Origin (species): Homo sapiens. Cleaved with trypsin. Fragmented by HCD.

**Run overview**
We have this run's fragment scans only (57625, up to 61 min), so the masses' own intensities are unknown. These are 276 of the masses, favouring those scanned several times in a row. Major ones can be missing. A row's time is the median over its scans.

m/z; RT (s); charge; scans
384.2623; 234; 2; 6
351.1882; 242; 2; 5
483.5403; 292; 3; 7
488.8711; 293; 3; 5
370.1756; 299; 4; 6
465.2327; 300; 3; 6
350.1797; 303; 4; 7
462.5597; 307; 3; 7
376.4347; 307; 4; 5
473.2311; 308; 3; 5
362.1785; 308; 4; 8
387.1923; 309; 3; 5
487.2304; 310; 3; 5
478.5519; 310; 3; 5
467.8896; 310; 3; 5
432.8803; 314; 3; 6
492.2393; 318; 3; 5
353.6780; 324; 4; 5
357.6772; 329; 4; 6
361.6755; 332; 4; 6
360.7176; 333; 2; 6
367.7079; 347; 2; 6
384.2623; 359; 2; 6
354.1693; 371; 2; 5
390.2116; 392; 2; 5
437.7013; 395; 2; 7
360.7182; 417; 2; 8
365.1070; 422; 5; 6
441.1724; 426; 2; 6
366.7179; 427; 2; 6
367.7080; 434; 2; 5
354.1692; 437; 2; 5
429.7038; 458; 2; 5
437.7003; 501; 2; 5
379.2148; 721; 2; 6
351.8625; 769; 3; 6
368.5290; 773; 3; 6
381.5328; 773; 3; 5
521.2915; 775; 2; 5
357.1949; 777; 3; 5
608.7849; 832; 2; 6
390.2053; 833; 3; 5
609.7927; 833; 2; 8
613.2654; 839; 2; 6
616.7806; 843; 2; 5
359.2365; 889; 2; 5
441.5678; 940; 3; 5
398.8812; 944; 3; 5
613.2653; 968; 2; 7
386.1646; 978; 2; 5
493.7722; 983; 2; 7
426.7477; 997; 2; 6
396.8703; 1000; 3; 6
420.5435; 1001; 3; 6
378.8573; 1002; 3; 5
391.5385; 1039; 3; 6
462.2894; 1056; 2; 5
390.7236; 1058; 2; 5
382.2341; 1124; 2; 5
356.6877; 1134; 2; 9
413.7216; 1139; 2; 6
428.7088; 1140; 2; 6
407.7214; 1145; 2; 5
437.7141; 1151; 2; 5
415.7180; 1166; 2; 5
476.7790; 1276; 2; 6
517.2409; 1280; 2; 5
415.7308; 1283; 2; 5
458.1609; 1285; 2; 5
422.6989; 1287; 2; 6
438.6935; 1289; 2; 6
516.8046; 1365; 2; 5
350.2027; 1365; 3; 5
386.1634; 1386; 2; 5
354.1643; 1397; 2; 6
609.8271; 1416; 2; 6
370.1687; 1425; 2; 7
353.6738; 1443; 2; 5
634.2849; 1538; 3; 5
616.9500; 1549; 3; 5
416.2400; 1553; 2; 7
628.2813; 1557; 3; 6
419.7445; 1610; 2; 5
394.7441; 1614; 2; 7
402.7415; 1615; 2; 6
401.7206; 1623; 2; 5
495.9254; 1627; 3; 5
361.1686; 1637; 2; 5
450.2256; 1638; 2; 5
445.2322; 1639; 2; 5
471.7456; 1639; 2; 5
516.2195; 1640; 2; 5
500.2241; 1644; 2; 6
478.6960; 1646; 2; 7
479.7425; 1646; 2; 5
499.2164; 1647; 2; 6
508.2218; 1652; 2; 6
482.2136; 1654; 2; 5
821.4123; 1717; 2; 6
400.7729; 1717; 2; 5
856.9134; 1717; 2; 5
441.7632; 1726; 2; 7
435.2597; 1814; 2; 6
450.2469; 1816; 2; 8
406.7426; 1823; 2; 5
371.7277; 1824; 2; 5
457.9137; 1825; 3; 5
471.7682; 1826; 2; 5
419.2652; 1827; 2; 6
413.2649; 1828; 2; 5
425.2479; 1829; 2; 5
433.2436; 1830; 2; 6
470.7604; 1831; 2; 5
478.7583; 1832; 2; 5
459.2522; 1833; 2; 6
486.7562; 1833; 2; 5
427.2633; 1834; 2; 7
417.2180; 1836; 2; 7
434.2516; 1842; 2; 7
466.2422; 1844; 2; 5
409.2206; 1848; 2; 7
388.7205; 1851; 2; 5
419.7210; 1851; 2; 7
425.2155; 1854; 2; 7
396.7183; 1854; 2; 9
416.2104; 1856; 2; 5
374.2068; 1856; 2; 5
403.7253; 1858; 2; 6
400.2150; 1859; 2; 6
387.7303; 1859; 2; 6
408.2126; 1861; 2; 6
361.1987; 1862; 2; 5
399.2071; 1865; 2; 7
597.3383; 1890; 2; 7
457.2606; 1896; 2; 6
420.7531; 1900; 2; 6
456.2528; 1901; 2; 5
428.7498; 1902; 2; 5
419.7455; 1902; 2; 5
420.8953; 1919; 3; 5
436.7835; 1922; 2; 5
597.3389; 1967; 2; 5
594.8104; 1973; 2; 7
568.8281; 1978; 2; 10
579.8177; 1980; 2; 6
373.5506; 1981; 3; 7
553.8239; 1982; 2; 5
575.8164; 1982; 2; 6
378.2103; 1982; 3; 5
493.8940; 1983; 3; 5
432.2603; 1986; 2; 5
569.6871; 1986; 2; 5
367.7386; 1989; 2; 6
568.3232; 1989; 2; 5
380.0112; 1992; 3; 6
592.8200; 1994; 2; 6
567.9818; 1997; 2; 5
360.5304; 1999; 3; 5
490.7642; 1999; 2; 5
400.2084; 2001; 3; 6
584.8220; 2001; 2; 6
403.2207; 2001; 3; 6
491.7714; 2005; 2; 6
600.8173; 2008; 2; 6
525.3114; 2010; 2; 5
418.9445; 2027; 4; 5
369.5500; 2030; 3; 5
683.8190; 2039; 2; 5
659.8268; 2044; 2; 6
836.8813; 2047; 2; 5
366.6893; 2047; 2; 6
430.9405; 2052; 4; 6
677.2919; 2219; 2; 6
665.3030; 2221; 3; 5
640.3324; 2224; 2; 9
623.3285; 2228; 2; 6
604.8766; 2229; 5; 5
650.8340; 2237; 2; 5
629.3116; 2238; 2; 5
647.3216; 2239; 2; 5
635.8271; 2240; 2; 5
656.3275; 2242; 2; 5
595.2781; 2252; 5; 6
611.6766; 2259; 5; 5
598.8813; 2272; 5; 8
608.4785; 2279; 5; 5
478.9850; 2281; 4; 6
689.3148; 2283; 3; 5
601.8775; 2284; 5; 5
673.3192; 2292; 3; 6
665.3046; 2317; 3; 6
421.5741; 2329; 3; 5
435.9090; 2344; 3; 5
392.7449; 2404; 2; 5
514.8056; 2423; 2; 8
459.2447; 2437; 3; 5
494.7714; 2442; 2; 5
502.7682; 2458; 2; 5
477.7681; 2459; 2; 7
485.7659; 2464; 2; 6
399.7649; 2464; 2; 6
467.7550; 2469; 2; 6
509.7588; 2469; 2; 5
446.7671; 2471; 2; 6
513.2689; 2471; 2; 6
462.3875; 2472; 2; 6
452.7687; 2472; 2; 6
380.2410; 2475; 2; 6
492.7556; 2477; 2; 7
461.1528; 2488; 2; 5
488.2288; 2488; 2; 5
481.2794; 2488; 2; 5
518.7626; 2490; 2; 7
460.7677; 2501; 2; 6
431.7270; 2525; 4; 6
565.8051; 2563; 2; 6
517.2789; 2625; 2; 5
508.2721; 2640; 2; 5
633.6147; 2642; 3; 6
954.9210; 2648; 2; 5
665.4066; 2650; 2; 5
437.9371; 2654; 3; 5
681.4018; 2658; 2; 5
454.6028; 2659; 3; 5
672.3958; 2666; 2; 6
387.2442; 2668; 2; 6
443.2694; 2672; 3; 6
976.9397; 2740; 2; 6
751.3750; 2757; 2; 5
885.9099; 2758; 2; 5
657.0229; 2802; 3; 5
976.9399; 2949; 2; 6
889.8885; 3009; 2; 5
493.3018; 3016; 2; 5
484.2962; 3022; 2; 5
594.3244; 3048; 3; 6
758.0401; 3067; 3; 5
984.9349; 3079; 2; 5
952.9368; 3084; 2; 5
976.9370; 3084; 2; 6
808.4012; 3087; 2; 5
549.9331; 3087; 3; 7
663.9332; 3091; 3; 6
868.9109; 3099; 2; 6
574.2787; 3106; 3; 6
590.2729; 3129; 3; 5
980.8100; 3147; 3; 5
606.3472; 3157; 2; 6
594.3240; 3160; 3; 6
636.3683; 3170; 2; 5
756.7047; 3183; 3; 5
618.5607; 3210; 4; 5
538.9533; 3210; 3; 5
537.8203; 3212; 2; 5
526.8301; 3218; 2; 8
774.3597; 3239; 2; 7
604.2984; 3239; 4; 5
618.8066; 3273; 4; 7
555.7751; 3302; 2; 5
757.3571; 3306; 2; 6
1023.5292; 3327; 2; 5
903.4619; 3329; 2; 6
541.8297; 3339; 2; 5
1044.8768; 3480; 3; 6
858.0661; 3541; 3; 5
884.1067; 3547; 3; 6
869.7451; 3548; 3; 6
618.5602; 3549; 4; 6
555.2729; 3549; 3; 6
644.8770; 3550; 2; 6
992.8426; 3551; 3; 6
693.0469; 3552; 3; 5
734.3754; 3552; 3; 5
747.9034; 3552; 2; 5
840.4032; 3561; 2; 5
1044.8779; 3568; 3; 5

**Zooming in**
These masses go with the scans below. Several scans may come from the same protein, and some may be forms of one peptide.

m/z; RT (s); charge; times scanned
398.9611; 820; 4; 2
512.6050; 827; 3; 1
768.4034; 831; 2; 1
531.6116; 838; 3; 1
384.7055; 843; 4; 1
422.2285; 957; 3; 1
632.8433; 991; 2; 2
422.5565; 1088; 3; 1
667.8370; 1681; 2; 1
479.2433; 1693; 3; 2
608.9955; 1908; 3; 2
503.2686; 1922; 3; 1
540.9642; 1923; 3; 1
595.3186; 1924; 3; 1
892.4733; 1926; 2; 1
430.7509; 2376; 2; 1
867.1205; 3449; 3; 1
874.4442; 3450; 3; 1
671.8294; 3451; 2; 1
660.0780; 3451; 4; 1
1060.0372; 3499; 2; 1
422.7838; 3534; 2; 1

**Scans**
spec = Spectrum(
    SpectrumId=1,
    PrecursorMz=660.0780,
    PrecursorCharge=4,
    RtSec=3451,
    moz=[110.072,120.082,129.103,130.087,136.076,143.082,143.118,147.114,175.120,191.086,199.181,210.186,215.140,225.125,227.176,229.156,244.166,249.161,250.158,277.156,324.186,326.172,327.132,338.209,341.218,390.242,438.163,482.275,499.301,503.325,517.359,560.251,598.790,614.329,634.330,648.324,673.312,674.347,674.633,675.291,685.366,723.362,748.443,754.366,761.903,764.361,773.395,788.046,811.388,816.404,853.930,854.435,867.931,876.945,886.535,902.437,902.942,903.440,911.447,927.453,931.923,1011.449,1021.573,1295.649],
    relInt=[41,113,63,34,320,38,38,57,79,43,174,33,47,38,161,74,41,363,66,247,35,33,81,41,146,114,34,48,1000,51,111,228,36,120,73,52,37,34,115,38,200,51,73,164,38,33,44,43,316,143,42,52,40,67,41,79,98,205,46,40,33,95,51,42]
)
Sequence: LYILLPLDC(+57.02)GVPDNLSMADPNIR, carrying a calcium ion in place of two protons (+37.947 Da) at an undetermined site
Estimated probability: 0.90
Annotated peaks: 175.120 y1 +R, 499.301 y4 +PNI, 250.158 y4(2+), 614.329 y5 +D, 685.366 y6 +A, 816.404 y7 +M, 903.440 y8 +S, 1011.449 y18(2+), 277.156 b2 +LY, 390.242 b3 +I, 503.325 b4 +L, 1295.649 b11, 482.275 y4-17, 249.161 a2, 199.181 int. IL-28, 227.176 int. IL, 327.132 int. PDN, 136.076 Y immonium

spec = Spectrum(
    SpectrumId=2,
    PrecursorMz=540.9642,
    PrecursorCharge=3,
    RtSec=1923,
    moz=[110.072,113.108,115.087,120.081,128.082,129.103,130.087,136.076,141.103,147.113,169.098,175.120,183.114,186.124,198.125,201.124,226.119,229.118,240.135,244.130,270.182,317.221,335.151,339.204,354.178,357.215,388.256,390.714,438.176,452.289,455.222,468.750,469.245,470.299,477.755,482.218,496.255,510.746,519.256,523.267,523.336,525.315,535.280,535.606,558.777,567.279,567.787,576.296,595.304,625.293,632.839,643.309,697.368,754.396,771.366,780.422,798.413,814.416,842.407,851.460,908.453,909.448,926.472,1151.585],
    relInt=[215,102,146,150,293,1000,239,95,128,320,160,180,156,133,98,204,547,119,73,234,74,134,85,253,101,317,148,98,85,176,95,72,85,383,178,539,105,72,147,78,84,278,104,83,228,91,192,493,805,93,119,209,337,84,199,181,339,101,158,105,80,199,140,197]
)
Sequence: LDKLPQQTGDHAGIK
Estimated probability: 0.99
Annotated peaks: 147.113 y1 +K, 317.221 y3 +GI, 388.256 y4 +A, 525.315 y5 +H, 697.368 y7 +GD, 798.413 y8 +T, 926.472 y9 +Q, 1151.585 y11 +PQ, 576.296 y11(2+), 632.839 y12(2+) +L, 754.396 y14(2+) +DK, 229.118 b2 +LD, 357.215 b3 +K, 470.299 b4 +L, 129.103 y1-18, 130.087 y1-17, 908.453 y9-18, 909.448 y9-17, 455.222 y9-17(2+), 519.256 y10-17(2+), 567.787 y11-17(2+), 339.204 b3-18, 452.289 b4-18, 201.124 a2, 198.125 int. PQ-28, 226.119 int. PQ, 244.130 int. DK, 354.178 int. PQQ, 110.072 H immonium

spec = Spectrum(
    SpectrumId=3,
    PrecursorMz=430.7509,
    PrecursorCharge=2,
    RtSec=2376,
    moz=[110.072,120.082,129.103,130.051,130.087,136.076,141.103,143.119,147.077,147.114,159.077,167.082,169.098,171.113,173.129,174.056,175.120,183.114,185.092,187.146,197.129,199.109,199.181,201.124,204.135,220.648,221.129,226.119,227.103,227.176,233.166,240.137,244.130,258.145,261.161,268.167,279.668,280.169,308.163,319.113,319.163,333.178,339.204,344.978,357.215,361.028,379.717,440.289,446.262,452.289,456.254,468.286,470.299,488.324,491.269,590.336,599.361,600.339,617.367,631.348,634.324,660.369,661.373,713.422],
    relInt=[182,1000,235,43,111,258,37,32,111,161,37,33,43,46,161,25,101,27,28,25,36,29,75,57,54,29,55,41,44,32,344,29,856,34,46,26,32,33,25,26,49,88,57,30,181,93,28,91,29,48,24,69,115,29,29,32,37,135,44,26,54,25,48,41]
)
Sequence: FLDKLPQ
Estimated probability: 0.98
Annotated peaks: 147.077 y1 +Q, 244.130 y2 +P, 357.215 y3 +L, 600.339 y5 +DK, 713.422 y6 +L, 261.161 b2 +FL, 617.367 b5 +DKL, 130.051 y1-17, 226.119 y2-18, 227.103 y2-17, 339.204 y3-18, 468.286 y4-17, 599.361 b5-18, 233.166 a2, 470.299 int. LDKL, 120.082 F immonium

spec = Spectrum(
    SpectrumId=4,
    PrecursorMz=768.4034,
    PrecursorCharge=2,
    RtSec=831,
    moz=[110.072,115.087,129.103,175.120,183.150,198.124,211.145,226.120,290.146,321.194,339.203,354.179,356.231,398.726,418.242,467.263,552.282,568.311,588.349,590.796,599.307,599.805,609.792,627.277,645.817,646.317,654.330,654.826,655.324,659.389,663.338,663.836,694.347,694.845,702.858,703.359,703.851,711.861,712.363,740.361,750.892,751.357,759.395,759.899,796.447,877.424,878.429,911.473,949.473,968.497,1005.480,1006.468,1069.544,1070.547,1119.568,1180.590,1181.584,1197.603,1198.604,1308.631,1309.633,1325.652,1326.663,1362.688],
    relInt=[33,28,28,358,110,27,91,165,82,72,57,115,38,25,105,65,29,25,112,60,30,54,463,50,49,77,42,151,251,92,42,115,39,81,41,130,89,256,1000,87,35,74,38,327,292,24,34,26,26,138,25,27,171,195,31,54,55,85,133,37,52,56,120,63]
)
Sequence: LPQQTGDHAGIKDR
Estimated probability: 0.99
Annotated peaks: 175.120 y1 +R, 290.146 y2 +D, 418.242 y3 +K, 588.349 y5 +GI, 659.389 y6 +A, 796.447 y7 +H, 398.726 y7(2+), 911.473 y8 +D, 968.497 y9 +G, 1069.544 y10 +T, 1197.603 y11 +Q, 599.307 y11(2+), 1325.652 y12 +Q, 663.338 y12(2+), 711.861 y13(2+) +P, 211.145 b2 +LP, 339.203 b3 +Q, 467.263 b4 +Q, 568.311 b5 +T, 740.361 b7 +GD, 877.424 b8 +H, 1005.480 b10 +AG, 590.796 y11-17(2+), 1308.631 y12-17, 654.330 y12-18(2+), 654.826 y12-17(2+), 702.858 y13-18(2+), 321.194 b3-18, 183.150 a2, 712.363 a7, 759.395 precursor-18(2+), 198.124 int. PQ-28, 226.120 int. PQ, 354.179 int. PQQ, 627.277 int. PQQTGD, 110.072 H immonium, 1070.547 y10 iso1, 1309.633 y12-17 iso1

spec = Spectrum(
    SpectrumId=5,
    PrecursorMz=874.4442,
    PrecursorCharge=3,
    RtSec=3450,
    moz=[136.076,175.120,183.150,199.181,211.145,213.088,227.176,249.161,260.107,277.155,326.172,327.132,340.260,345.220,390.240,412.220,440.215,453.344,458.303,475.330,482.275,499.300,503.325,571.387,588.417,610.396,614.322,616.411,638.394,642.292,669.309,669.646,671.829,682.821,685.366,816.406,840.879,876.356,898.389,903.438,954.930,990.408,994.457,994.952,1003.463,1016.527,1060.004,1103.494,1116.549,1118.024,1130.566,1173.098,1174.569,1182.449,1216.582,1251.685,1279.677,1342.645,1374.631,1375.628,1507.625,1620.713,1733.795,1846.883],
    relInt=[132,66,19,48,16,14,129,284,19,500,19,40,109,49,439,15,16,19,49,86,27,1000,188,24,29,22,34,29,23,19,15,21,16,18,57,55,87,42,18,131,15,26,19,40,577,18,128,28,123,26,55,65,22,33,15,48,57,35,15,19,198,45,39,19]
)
Relative to scan 1, this peptide measures about 15.97 Da lighter. Recurring here: scan 1's b3, b4, y1, y4, y5, y6, y7 and y8. Moved by the same mass, divided by the ion's charge: scan 1's b11 to 1279.677, y18(2+) to 1003.463.
Sequence: LYILLPLDC(+57.02)GVPDNLSMADPNIR + a sodium ion in place of a proton (+21.982 Da) (site open)
Estimated probability: 0.90
Annotated peaks: 175.120 y1 +R, 499.300 y4 +PNI, 614.322 y5 +D, 685.366 y6 +A, 816.406 y7 +M, 903.438 y8 +S, 1016.527 y9 +L, 1130.566 y10 +N, 1342.645 y12 +PD, 671.829 y12(2+), 898.389 y16(2+), 954.930 y17(2+) +L, 1003.463 y18(2+) +P, 1060.004 y19(2+) +L, 1116.549 y20(2+) +L, 1173.098 y21(2+) +I, 277.155 b2 +LY, 390.240 b3 +I, 503.325 b4 +L, 616.411 b5 +L, 1279.677 b11, 482.275 y4-17, 994.457 y18-18(2+), 994.952 y18-17(2+), 249.161 a2, 475.330 a4, 588.417 a5, 1251.685 a11, 183.150 int. LP-28, 199.181 int. IL-28, 211.145 int. LP, 213.088 int. PD, 227.176 int. IL, 327.132 int. PDN, 340.260 int. ILL, 440.215 int. PDNL, 136.076 Y immonium

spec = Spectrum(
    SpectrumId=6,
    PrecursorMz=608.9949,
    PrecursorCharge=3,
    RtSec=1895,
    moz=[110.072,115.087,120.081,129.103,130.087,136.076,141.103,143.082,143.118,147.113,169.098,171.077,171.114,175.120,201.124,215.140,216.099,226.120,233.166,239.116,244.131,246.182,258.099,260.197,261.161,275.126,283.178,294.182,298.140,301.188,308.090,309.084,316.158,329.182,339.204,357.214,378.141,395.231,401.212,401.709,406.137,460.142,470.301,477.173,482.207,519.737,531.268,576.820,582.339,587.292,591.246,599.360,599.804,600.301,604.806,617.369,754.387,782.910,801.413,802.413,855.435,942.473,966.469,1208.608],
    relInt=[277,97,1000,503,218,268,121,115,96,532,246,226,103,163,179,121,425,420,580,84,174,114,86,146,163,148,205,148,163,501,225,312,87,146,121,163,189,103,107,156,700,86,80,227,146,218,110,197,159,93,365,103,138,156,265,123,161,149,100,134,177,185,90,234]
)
Sequence: FLDKLPQQTGDH(+57.02)AGIK
Estimated probability: 0.35
Annotated peaks: 147.113 y1 +K, 260.197 y2 +I, 582.339 y5 +H(+57.02)AG, 754.387 y7 +GD, 855.435 y8 +T, 1208.608 y11 +PQQ, 604.806 y11(2+), 782.910 y14(2+) +DKL, 261.161 b2 +FL, 617.369 b5 +DKL, 129.103 y1-18, 130.087 y1-17, 966.469 y9-17, 244.131 b4-17(2+), 599.360 b5-18, 233.166 a2, 339.204 int. LPQ, 357.214 int. LDK, 470.301 int. LDKL, 110.072 H immonium, 120.081 F immonium

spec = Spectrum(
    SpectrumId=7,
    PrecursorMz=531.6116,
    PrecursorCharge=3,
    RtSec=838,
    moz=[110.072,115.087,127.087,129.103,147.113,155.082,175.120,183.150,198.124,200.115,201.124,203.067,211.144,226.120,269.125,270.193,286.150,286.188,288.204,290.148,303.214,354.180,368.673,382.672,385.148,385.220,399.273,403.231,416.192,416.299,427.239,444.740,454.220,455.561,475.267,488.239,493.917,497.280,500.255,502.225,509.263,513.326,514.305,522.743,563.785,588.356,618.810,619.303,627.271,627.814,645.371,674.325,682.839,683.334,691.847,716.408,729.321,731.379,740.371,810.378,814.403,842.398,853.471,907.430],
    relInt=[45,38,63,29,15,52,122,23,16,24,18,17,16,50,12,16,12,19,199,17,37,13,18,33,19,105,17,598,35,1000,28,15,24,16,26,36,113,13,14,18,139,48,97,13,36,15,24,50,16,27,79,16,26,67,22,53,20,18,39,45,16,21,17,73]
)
Relative to scan 4, the neutral mass is about 57.02 Da heavier. Recurring here: scan 4's b2, b7, y1 and y2. Shifted by that mass, divided by the ion's charge: scan 4's y3 to 475.267, y5 to 645.371, y6 to 716.408, y7 to 853.471, y7(2+) to 427.239.
Sequence: LPQQTGDHAGIK(+57.02)DR
Estimated probability: 0.90
Annotated peaks: 175.120 y1 +R, 290.148 y2 +D, 475.267 y3 +K(+57.02), 588.356 y4 +I, 645.371 y5 +G, 716.408 y6 +A, 853.471 y7 +H, 427.239 y7(2+), 563.785 y10(2+) +TGD, 627.814 y11(2+) +Q, 691.847 y12(2+) +Q, 493.917 y13(3+) +P, 211.144 b2 +LP, 740.371 b7, 618.810 y11-18(2+), 619.303 y11-17(2+), 682.839 y12-18(2+), 683.334 y12-17(2+), 731.379 y13-18(2+), 183.150 a2, 110.072 H immonium

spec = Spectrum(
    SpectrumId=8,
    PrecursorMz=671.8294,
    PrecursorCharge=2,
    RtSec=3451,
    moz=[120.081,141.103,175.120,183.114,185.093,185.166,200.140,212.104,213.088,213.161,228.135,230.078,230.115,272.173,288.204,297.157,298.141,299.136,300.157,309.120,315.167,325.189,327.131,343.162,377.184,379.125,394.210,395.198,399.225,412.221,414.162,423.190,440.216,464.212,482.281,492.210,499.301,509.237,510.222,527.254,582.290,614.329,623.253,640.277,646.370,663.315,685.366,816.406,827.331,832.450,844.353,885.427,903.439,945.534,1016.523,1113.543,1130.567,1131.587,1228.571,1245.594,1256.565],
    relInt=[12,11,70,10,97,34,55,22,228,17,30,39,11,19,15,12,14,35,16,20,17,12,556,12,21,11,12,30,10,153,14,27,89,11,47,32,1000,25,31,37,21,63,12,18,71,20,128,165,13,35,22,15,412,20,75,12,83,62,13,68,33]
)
Against scan 5, the neutral mass is about 1278.67 Da lighter. Recurring here: scan 5's y1, y4, y5, y6, y7, y8, y9 and y10.
Sequence: PDNLSMADPNIR
Estimated probability: 0.99
Annotated peaks: 175.120 y1 +R, 288.204 y2 +I, 499.301 y4 +PN, 614.329 y5 +D, 685.366 y6 +A, 816.406 y7 +M, 903.439 y8 +S, 1016.523 y9 +L, 1130.567 y10 +N, 1245.594 y11 +D, 213.088 b2 +PD, 327.131 b3 +N, 440.216 b4 +L, 844.353 b8, 885.427 y8-18, 1113.543 y10-17, 1228.571 y11-17, 309.120 b3-18, 423.190 b4-17, 509.237 b5-18, 510.222 b5-17, 640.277 b6-18, 827.331 b8-17, 185.093 a2, 299.136 a3, 412.221 a4, 663.315 precursor-17(2+), 200.140 int. NL-28, 212.104 int. PN, 228.135 int. NL, 230.078 int. DN, 297.157 int. NLS-18, 315.167 int. NLS, 325.189 int. PNI, 343.162 int. DNL

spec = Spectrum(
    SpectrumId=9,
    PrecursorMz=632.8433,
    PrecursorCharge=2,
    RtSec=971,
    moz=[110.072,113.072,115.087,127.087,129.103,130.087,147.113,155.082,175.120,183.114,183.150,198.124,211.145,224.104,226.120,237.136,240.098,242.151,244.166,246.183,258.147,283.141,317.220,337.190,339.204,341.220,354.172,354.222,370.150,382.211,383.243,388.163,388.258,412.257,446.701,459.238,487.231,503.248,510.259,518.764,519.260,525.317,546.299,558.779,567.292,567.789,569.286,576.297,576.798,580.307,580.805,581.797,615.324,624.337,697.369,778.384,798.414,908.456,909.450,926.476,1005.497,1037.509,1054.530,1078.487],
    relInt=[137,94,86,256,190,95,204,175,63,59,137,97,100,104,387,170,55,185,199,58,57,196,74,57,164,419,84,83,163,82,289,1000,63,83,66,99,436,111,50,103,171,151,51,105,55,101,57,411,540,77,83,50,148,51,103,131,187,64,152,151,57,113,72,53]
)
Relative to scan 4, this peptide measures about 271.12 Da lighter. The peaks in common include scan 4's b2 and b3. Moved by the same mass: scan 4's y5 to 317.220 (y3 here), y7 to 525.317 (y5 here), y9 to 697.369 (y7 here), y10 to 798.414 (y8 here), y11 to 926.476 (y9 here).
Sequence: LPQQTGDHAGIK
Estimated probability: 0.99
Annotated peaks: 147.113 y1 +K, 317.220 y3 +GI, 388.258 y4 +A, 525.317 y5 +H, 697.369 y7 +GD, 798.414 y8 +T, 926.476 y9 +Q, 1054.530 y10 +Q, 576.297 y11(2+) +P, 211.145 b2 +LP, 339.204 b3 +Q, 503.248 b10(2+), 129.103 y1-18, 130.087 y1-17, 908.456 y9-18, 909.450 y9-17, 1037.509 y10-17, 518.764 y10-18(2+), 519.260 y10-17(2+), 567.292 y11-18(2+), 567.789 y11-17(2+), 183.150 a2, 242.151 int. AGI, 110.072 H immonium, 576.798 y11(2+) iso1

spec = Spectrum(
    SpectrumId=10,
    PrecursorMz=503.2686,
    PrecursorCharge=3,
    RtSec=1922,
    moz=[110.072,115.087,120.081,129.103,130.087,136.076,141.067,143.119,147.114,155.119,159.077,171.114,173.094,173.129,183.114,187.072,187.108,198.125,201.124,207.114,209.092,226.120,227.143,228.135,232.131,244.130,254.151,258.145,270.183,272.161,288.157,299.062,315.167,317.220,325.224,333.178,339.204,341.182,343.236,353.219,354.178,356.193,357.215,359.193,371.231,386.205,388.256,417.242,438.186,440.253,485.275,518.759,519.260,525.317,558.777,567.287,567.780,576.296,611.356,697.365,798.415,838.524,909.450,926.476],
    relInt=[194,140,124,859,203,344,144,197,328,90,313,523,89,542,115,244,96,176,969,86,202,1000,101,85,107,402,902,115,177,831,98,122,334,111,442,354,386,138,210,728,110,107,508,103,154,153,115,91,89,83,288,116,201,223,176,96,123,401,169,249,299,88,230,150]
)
Against scan 2, this peptide measures about 113.09 Da lighter. Recurring here: that scan's y1, y3, y4, y5, y7, y8, y9 and y11(2+). Moved by the same mass: scan 2's b3 to 244.130 (b2 here), b4 to 357.215 (b3 here).
Sequence: DKLPQQTGDHAGIK
Estimated probability: 0.99
Annotated peaks: 147.114 y1 +K, 317.220 y3 +GI, 388.256 y4 +A, 525.317 y5 +H, 697.365 y7 +GD, 798.415 y8 +T, 926.476 y9 +Q, 576.296 y11(2+) +PQ, 244.130 b2 +DK, 357.215 b3 +L, 129.103 y1-18, 130.087 y1-17, 371.231 y4-17, 909.450 y9-17, 518.759 y10-18(2+), 519.260 y10-17(2+), 567.287 y11-18(2+), 567.780 y11-17(2+), 226.120 b2-18, 339.204 b3-18, 354.178 int. PQQ, 110.072 H immonium

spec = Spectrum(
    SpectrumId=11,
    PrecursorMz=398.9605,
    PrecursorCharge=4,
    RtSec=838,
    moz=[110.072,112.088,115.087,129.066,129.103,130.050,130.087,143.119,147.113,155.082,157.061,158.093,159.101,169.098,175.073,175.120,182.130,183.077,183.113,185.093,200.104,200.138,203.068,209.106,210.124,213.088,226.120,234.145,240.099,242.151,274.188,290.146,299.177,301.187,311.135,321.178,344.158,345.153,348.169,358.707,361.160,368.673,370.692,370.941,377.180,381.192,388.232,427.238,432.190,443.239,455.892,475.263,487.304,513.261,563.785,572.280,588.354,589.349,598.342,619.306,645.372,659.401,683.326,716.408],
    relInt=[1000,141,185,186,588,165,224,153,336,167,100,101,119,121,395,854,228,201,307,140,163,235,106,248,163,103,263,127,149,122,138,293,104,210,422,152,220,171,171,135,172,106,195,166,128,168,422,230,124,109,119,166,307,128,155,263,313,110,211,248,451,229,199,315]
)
The same neutral mass as scan 7, at another charge and at about the same time. Shared peaks include that scan's y1, y2, y3, y4, y5, y6, y7(2+) and y10(2+).
Sequence: LPQQTGDHAGIK(+57.02)DR
Estimated probability: 0.75
Annotated peaks: 175.120 y1 +R, 290.146 y2 +D, 475.263 y3 +K(+57.02), 588.354 y4 +I, 645.372 y5 +G, 716.408 y6 +A, 358.707 y6(2+), 427.238 y7(2+) +H, 513.261 y9(2+) +GD, 563.785 y10(2+) +T, 370.692 y13(4+) +PQQ, 158.093 y1-17, 619.306 y11-17(2+), 683.326 y12-17(2+), 242.151 int. AGI, 110.072 H immonium, 112.088 R-17 immonium, 370.941 y13(4+) iso1

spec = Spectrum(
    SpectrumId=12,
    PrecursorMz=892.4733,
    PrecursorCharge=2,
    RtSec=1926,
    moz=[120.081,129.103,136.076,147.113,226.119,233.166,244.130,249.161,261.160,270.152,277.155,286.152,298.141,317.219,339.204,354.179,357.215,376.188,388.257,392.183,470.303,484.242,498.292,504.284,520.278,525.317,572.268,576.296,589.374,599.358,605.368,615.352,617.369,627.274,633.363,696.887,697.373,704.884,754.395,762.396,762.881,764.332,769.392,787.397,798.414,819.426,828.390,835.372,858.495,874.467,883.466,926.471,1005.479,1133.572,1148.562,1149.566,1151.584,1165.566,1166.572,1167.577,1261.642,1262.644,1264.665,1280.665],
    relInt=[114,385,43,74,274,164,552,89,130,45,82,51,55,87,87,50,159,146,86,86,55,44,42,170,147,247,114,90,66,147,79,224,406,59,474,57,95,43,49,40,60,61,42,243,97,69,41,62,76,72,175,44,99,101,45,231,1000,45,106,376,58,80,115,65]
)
Sequence: FLDKLP(+15.99)QQTGDHAGIK
Estimated probability: 0.45
Annotated peaks: 147.113 y1 +K, 317.219 y3 +GI, 388.257 y4 +A, 525.317 y5 +H, 697.373 y7 +GD, 798.414 y8 +T, 926.471 y9 +Q, 1167.577 y11 +P(+15.99)Q, 1280.665 y12 +L, 704.884 y13(2+) +K, 762.396 y14(2+) +D, 261.160 b2 +FL, 376.188 b3 +D, 504.284 b4 +K, 617.369 b5 +L, 762.881 b14(2+), 819.426 b15(2+) +I, 129.103 y1-18, 1149.566 y11-18, 1262.644 y12-18, 599.358 b5-18, 233.166 a2, 589.374 a5, 883.466 precursor-18(2+), 357.215 int. LDK, 470.303 int. LDKL, 120.081 F immonium

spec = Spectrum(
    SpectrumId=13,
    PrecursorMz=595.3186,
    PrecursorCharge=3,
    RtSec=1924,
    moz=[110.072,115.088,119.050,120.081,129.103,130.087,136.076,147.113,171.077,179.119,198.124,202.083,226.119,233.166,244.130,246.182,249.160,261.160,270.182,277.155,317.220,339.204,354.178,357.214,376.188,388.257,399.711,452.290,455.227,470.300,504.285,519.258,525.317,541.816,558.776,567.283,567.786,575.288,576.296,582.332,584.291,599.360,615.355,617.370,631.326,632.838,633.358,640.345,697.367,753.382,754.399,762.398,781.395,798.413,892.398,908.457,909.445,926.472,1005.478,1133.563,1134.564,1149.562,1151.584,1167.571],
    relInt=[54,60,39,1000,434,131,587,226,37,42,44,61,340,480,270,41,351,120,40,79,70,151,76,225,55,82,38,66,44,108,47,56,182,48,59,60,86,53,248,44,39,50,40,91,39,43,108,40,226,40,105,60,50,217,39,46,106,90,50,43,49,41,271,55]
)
Sequence: not identified

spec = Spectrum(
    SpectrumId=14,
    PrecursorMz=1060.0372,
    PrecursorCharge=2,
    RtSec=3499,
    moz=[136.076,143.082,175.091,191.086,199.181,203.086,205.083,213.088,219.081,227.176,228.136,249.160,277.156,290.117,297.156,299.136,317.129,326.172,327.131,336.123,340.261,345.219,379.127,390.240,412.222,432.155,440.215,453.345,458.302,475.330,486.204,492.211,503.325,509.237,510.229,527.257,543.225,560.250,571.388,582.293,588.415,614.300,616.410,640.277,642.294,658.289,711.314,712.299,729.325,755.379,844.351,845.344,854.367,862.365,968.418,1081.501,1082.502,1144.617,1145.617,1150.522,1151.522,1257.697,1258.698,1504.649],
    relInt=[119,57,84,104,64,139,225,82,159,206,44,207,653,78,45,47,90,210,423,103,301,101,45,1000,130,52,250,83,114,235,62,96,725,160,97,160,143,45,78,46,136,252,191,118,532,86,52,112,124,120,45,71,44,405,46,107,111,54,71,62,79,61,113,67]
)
Relative to scan 5, the neutral mass is about 502.25 Da lighter. Shared peaks include that scan's b2, b3, b4 and b5.
Sequence: LYILLPLDC(+57.02)GVPDNLSMAD
Estimated probability: 0.90
Annotated peaks: 205.083 y2 +AD, 336.123 y3 +M, 862.365 y8, 277.156 b2 +LY, 390.240 b3 +I, 503.325 b4 +L, 616.410 b5 +L, 1257.697 b11, 844.351 y8-18, 845.344 y8-17, 249.160 a2, 475.330 a4, 588.415 a5, 290.117 int. SMA, 317.129 int. C(+57.02)GV, 326.172 int. PLD, 327.131 int. PDN, 340.261 int. ILL, 432.155 int. DC(+57.02)GV, 440.215 int. PDNL, 486.204 int. PLDC(+57.02), 543.225 int. PLDC(+57.02)G, 642.294 int. PLDC(+57.02)GV, 658.289 int. PDNLSM, 136.076 Y immonium

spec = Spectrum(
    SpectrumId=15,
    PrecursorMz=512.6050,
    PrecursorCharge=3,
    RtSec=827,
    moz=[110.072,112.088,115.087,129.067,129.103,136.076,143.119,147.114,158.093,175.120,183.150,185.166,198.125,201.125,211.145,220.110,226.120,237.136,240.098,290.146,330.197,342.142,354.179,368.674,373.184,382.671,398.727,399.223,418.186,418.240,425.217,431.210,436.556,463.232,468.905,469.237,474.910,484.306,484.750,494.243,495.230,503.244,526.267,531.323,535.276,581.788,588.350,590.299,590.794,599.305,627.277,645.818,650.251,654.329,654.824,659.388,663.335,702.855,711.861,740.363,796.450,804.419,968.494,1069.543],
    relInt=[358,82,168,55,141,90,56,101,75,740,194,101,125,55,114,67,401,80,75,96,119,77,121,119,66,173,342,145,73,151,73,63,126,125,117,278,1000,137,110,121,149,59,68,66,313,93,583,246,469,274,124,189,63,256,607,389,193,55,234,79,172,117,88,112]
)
Same neutral mass as scan 4, at another charge and at about the same time. Recurring here: scan 4's y6, y7, y7(2+), y9, y10, y11(2+), y12(2+) and y13(2+).
Sequence: LPQQTGDHAGIKDR
Estimated probability: 0.99
Annotated peaks: 175.120 y1 +R, 290.146 y2 +D, 418.240 y3 +K, 531.323 y4 +I, 588.350 y5 +G, 659.388 y6 +A, 330.197 y6(2+), 796.450 y7 +H, 398.727 y7(2+), 968.494 y9 +GD, 484.750 y9(2+), 1069.543 y10 +T, 535.276 y10(2+), 599.305 y11(2+) +Q, 663.335 y12(2+) +Q, 711.861 y13(2+) +P, 474.910 y13(3+), 211.145 b2 +LP, 740.363 b7, 503.244 b10(2+) +HAG, 158.093 y1-17, 526.267 y10-18(2+), 590.299 y11-18(2+), 590.794 y11-17(2+), 654.329 y12-18(2+), 654.824 y12-17(2+), 702.855 y13-18(2+), 494.243 b10-18(2+), 183.150 a2, 129.067 int. AG, 198.125 int. PQ-28, 226.120 int. PQ, 354.179 int. PQQ, 627.277 int. PQQTGD, 110.072 H immonium, 112.088 R-17 immonium

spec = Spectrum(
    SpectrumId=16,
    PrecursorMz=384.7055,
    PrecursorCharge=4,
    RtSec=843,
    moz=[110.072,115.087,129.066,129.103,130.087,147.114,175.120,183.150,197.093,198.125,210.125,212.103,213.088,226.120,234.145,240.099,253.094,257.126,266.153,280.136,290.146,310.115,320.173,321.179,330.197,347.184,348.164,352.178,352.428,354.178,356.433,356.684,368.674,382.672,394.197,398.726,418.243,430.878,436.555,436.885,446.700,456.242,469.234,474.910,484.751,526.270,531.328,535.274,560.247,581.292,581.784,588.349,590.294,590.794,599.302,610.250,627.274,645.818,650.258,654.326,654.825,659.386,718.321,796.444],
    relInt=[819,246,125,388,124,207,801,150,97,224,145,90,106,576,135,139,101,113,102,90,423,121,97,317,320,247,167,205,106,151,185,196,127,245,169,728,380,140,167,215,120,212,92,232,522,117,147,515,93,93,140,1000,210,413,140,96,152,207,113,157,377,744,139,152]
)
Same neutral mass as scan 15, at another charge and at about the same time. Recurring here: that scan's y6, y6(2+), y7, y7(2+), y9(2+), y10(2+), y11(2+) and y13(3+).
Sequence: LPQQTGDHAGIKDR
Estimated probability: 0.99
Annotated peaks: 175.120 y1 +R, 290.146 y2 +D, 418.243 y3 +K, 531.328 y4 +I, 588.349 y5 +G, 659.386 y6 +A, 330.197 y6(2+), 796.444 y7 +H, 398.726 y7(2+), 266.153 y7(3+), 456.242 y8(2+) +D, 484.751 y9(2+) +G, 535.274 y10(2+) +T, 599.302 y11(2+) +Q, 474.910 y13(3+) +PQ, 356.433 y13(4+), 526.270 y10-18(2+), 590.294 y11-18(2+), 590.794 y11-17(2+), 654.326 y12-18(2+), 654.825 y12-17(2+), 183.150 a2, 129.066 int. AG, 198.125 int. PQ-28, 226.120 int. PQ, 253.094 int. DH, 257.126 int. QQ, 310.115 int. GDH, 354.178 int. PQQ, 627.274 int. PQQTGD, 110.072 H immonium, 356.684 y13(4+) iso1

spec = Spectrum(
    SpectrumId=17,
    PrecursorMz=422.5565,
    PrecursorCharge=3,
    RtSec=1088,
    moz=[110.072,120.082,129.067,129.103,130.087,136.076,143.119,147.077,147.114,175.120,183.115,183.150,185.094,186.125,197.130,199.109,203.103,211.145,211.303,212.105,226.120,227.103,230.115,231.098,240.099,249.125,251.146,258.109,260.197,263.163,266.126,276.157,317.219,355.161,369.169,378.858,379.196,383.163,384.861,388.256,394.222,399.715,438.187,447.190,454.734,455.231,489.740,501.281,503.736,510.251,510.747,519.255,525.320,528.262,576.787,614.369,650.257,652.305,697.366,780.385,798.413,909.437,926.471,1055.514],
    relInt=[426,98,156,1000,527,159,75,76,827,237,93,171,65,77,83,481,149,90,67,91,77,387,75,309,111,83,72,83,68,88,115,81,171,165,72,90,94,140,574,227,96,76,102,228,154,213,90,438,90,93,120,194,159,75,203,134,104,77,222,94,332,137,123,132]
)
Relative to scan 9, the neutral mass is about 0.98 Da heavier. Shared peaks include scan 9's b2, y1, y3, y4, y5, y7, y8 and y9. Moved by the same mass, divided by the ion's charge: that scan's b10(2+) to 503.736, y10 to 1055.514, y11(2+) to 576.787.
Sequence: LPQ(+0.98)QTGDHAGIK
Estimated probability: 0.90
Lower-ranked matches: LPQQ(+0.98)TGDHAGIK (prob. 0.10)
Annotated peaks (best match): 147.114 y1 +K, 260.197 y2 +I, 317.219 y3 +G, 388.256 y4 +A, 525.320 y5 +H, 263.163 y5(2+), 697.366 y7 +GD, 798.413 y8 +T, 399.715 y8(2+), 926.471 y9 +Q, 1055.514 y10 +Q(+0.98), 528.262 y10(2+), 576.787 y11(2+) +P, 384.861 y11(3+), 211.145 b2 +LP, 503.736 b10(2+), 129.103 y1-18, 130.087 y1-17, 909.437 y9-17, 454.734 y9-18(2+), 455.231 y9-17(2+), 519.255 y10-18(2+), 183.150 a2, 129.067 int. AG, 199.109 int. PQ(+0.98)-28, 212.105 int. QT-18, 227.103 int. PQ(+0.98), 230.115 int. QT, 258.109 int. Q(+0.98)Q, 266.126 int. HAG, 355.161 int. PQ(+0.98)Q, 110.072 H immonium

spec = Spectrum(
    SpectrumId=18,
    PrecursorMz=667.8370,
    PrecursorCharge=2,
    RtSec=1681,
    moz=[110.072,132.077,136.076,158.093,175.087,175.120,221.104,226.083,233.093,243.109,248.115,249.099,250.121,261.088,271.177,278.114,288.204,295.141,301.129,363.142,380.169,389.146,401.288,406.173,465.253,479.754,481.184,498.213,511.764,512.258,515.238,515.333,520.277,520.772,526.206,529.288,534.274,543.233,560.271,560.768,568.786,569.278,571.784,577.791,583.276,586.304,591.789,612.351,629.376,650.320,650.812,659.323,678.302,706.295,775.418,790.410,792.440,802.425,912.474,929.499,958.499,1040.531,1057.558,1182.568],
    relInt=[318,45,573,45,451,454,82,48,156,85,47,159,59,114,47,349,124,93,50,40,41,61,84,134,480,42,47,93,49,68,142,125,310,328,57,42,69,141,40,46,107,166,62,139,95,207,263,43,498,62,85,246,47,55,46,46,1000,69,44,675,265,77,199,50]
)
Sequence: YNQHYNNLLR
Estimated probability: 0.99
Annotated peaks: 175.120 y1 +R, 288.204 y2 +L, 401.288 y3 +L, 515.333 y4 +N, 629.376 y5 +N, 792.440 y6 +Y, 929.499 y7 +H, 465.253 y7(2+), 1057.558 y8 +Q, 586.304 y9(2+) +N, 278.114 b2 +YN, 406.173 b3 +Q, 543.233 b4 +H, 706.295 b5 +Y, 158.093 y1-17, 271.177 y2-17, 612.351 y5-17, 775.418 y6-17, 912.474 y7-17, 1040.531 y8-17, 520.772 y8-17(2+), 577.791 y9-17(2+), 261.088 b2-17, 389.146 b3-17, 526.206 b4-17, 250.121 a2, 515.238 a4, 678.302 a5, 659.323 precursor-17(2+), 243.109 int. NQ, 301.129 int. HY, 380.169 int. NQH, 110.072 H immonium, 136.076 Y immonium

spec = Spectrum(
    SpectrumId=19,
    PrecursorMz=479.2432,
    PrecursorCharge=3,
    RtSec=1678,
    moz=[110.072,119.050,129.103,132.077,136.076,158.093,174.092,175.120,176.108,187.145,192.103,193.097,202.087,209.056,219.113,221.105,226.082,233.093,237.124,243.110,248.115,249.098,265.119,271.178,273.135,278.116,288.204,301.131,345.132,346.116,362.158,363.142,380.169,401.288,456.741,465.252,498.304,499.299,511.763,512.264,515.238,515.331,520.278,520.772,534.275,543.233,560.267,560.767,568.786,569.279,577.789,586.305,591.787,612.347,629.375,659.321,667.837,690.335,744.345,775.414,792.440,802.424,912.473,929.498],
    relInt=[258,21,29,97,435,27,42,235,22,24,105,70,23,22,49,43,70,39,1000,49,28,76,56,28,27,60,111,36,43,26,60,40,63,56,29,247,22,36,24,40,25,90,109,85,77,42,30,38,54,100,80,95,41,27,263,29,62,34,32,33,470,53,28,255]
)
Relative to scan 18, the neutral mass is about 101.05 Da heavier. Recurring here: that scan's y2, y3, y4, y5, y6, y7, y7(2+) and y9(2+).
Sequence: TYNQHYNNLLR
Estimated probability: 0.99
Annotated peaks: 175.120 y1 +R, 288.204 y2 +L, 401.288 y3 +L, 515.331 y4 +N, 629.375 y5 +N, 792.440 y6 +Y, 929.498 y7 +H, 465.252 y7(2+), 586.305 y9(2+) +NQ, 667.837 y10(2+) +Y, 265.119 b2 +TY, 158.093 y1-17, 271.178 y2-17, 498.304 y4-17, 612.347 y5-17, 775.414 y6-17, 912.473 y7-17, 456.741 y7-17(2+), 520.772 y8-17(2+), 577.789 y9-17(2+), 659.321 y10-17(2+), 237.124 a2, 243.110 int. NQ, 273.135 int. HY-28, 278.116 int. YN, 301.131 int. HY, 380.169 int. NQH, 543.233 int. YNQH, 110.072 H immonium, 136.076 Y immonium

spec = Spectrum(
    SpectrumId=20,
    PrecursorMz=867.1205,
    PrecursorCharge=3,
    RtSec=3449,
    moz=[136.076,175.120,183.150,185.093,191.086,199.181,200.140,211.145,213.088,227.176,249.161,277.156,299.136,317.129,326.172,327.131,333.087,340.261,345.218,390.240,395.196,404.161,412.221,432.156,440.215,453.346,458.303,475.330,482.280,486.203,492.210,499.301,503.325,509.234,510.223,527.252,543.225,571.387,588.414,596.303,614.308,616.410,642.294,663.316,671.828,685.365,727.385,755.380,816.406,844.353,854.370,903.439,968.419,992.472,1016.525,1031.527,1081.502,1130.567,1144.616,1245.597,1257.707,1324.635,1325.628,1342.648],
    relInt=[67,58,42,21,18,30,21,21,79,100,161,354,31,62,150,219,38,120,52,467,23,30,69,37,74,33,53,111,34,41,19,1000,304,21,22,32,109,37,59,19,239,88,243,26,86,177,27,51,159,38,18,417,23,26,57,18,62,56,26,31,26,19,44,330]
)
Against scan 5, the neutral mass is about 21.97 Da lighter. Shared peaks include that scan's y4, y6, y7, y8, y9, y10, y12 and y12(2+). Shifted by that mass, divided by the ion's charge: scan 5's b11 to 1257.707, y18(2+) to 992.472.
Sequence: LYILLPLDC(+57.02)GVPDNLSMADPNIR
Estimated probability: 0.99
Annotated peaks: 175.120 y1 +R, 499.301 y4 +PNI, 685.365 y6 +AD, 816.406 y7 +M, 903.439 y8 +S, 1016.525 y9 +L, 1130.567 y10 +N, 1245.597 y11 +D, 1342.648 y12 +P, 671.828 y12(2+), 992.472 y18(2+), 277.156 b2 +LY, 390.240 b3 +I, 503.325 b4 +L, 616.410 b5 +L, 1257.707 b11, 1324.635 y12-18, 1325.628 y12-17, 663.316 y12-17(2+), 249.161 a2, 475.330 a4, 588.414 a5, 183.150 int. LP-28, 185.093 int. PD-28, 199.181 int. IL-28, 211.145 int. LP, 213.088 int. PD, 227.176 int. IL, 317.129 int. C(+57.02)GV, 326.172 int. PLD, 327.131 int. PDN, 333.087 int. DC(+57.02)G, 340.261 int. ILL, 432.156 int. DC(+57.02)GV, 440.215 int. PDNL, 486.203 int. PLDC(+57.02), 527.252 int. PDNLS, 543.225 int. PLDC(+57.02)G, 642.294 int. PLDC(+57.02)GV, 136.076 Y immonium

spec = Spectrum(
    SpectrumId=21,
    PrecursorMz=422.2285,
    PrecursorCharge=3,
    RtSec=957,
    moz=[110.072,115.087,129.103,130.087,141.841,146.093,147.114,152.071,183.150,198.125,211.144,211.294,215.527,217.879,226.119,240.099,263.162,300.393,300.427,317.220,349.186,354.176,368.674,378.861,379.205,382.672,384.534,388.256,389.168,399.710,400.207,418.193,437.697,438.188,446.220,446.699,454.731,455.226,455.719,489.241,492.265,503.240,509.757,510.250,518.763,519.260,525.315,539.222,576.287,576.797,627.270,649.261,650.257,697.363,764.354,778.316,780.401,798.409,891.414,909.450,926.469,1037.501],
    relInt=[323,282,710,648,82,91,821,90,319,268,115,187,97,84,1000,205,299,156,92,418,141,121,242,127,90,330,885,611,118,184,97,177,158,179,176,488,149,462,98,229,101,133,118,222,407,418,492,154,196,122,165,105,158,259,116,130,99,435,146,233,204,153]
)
Same neutral mass as scan 9, in a different charge state and at about the same time. The peaks in common include scan 9's y1, y3, y4, y5, y7, y8, y9 and y11(2+).
Sequence: LPQQTGDHAGIK
Estimated probability: 0.99
Annotated peaks: 147.114 y1 +K, 317.220 y3 +GI, 388.256 y4 +A, 525.315 y5 +H, 263.162 y5(2+), 697.363 y7 +GD, 349.186 y7(2+), 798.409 y8 +T, 399.710 y8(2+), 926.469 y9 +Q, 576.287 y11(2+) +PQ, 384.534 y11(3+), 211.144 b2 +LP, 503.240 b10(2+), 129.103 y1-18, 130.087 y1-17, 780.401 y8-18, 909.450 y9-17, 454.731 y9-18(2+), 455.226 y9-17(2+), 1037.501 y10-17, 518.763 y10-18(2+), 519.260 y10-17(2+), 183.150 a2, 198.125 int. PQ-28, 226.119 int. PQ, 354.176 int. PQQ, 627.270 int. PQQTGD, 110.072 H immonium

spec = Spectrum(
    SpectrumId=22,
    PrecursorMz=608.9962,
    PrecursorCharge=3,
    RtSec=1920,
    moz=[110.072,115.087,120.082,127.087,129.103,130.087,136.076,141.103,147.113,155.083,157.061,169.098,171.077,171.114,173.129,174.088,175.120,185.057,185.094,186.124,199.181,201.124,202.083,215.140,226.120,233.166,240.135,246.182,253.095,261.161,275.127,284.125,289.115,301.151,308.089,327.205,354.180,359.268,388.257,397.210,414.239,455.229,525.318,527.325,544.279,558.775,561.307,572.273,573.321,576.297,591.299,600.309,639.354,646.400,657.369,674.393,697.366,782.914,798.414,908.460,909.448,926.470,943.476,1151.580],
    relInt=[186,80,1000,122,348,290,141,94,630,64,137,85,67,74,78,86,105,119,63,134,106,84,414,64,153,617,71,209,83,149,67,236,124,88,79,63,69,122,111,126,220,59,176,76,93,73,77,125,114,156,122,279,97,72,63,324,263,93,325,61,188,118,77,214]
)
Compared with scan 2, the neutral mass is about 204.10 Da heavier. The peaks in common include scan 2's y1, y4, y5, y7, y8, y9, y11 and y11(2+). Moved by the same mass: that scan's b3 to 561.307 (b4 here), b4 to 674.393 (b5 here).
Sequence: FLDK(+57.02)LPQQTGDHAGIK
Estimated probability: 0.70
Annotated peaks: 147.113 y1 +K, 388.257 y4 +AGI, 525.318 y5 +H, 697.366 y7 +GD, 798.414 y8 +T, 926.470 y9 +Q, 1151.580 y11 +PQ, 576.297 y11(2+), 782.914 y14(2+) +DK(+57.02)L, 261.161 b2 +FL, 561.307 b4 +DK(+57.02), 674.393 b5 +L, 129.103 y1-18, 130.087 y1-17, 908.460 y9-18, 909.448 y9-17, 455.229 y9-17(2+), 544.279 b4-17, 657.369 b5-17, 233.166 a2, 646.400 a5, 171.114 int. GI, 226.120 int. PQ, 253.095 int. DH, 301.151 int. DK(+57.02), 354.180 int. PQQ, 414.239 int. LDK(+57.02), 527.325 int. LDK(+57.02)L, 110.072 H immonium, 120.082 F immonium

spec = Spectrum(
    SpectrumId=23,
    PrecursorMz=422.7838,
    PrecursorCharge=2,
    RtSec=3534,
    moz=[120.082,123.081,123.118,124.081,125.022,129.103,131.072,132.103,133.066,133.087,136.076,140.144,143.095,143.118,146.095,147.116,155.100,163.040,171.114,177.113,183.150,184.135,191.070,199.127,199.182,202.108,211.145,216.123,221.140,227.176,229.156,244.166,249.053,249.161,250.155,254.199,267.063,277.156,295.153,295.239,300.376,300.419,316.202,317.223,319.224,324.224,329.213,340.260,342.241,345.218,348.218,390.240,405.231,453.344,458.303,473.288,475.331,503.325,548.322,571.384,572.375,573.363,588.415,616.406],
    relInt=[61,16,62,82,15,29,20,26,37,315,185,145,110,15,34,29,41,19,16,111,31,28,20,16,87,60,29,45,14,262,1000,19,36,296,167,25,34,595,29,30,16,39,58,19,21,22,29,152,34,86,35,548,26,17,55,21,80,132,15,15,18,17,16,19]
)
Relative to scan 14, the neutral mass is about 1274.51 Da lighter. Shared peaks include scan 14's b2, b3, b4 and b5.
Sequence: LYILLPL
Estimated probability: 0.90
Annotated peaks: 132.103 y1 +L, 229.156 y2 +P, 342.241 y3 +L, 277.156 b2 +LY, 390.240 b3 +I, 503.325 b4 +L, 616.406 b5 +L, 211.145 y2-18, 249.161 a2, 475.331 a4, 588.415 a5, 199.182 int. IL-28, 227.176 int. IL, 340.260 int. ILL, 136.076 Y immonium

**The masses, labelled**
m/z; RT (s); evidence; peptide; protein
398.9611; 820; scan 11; LPQQTGDHAGIK(+57.02)DR (uncertain); STING1, if the peptide is right
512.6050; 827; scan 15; LPQQTGDHAGIKDR; STING1
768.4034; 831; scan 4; LPQQTGDHAGIKDR; STING1
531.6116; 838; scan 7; LPQQTGDHAGIK(+57.02)DR; STING1
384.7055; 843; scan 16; LPQQTGDHAGIKDR; STING1
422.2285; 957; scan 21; LPQQTGDHAGIK; STING1
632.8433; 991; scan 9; LPQQTGDHAGIK; STING1
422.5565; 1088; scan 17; LPQ(+0.98)QTGDHAGIK (site uncertain); STING1
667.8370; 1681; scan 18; YNQHYNNLLR; STING1
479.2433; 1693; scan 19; TYNQHYNNLLR; STING1
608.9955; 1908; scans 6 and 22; FLDK(+57.02)LPQQTGDHAGIK (uncertain); STING1, if the peptide is right
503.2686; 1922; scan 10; DKLPQQTGDHAGIK; STING1
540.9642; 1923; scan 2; LDKLPQQTGDHAGIK; STING1
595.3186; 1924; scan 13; unassigned; -
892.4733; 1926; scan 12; FLDKLP(+15.99)QQTGDHAGIK (only a guess); STING1, if the peptide is right
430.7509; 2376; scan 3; FLDKLPQ; STING1
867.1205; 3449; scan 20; LYILLPLDC(+57.02)GVPDNLSMADPNIR; STING1
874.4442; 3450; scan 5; LYILLPLDC(+57.02)GVPDNLSMADPNIR + a sodium ion in place of a proton (+21.982 Da) (site open); STING1
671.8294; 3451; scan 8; PDNLSMADPNIR; STING1
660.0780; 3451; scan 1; LYILLPLDC(+57.02)GVPDNLSMADPNIR, carrying a calcium ion in place of two protons (+37.947 Da) at an undetermined site; STING1
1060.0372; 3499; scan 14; LYILLPLDC(+57.02)GVPDNLSMAD; STING1
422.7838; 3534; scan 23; LYILLPL; STING1 (or a close relative)

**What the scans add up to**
- Scans 1, 2, 3, 4, 5, 7, 8, 9, 10, 14, 15, 16, 17, 18, 19, 20, 21 and 23: 11 peptides of Stimulator of interferon genes protein (STING1, Q86WV6). These scans cover residues 181-191 and 198-238 of its 379 residues. 1 of the peptides could also come from a close relative. Scans 6, 11, 12 and 22 may belong here too.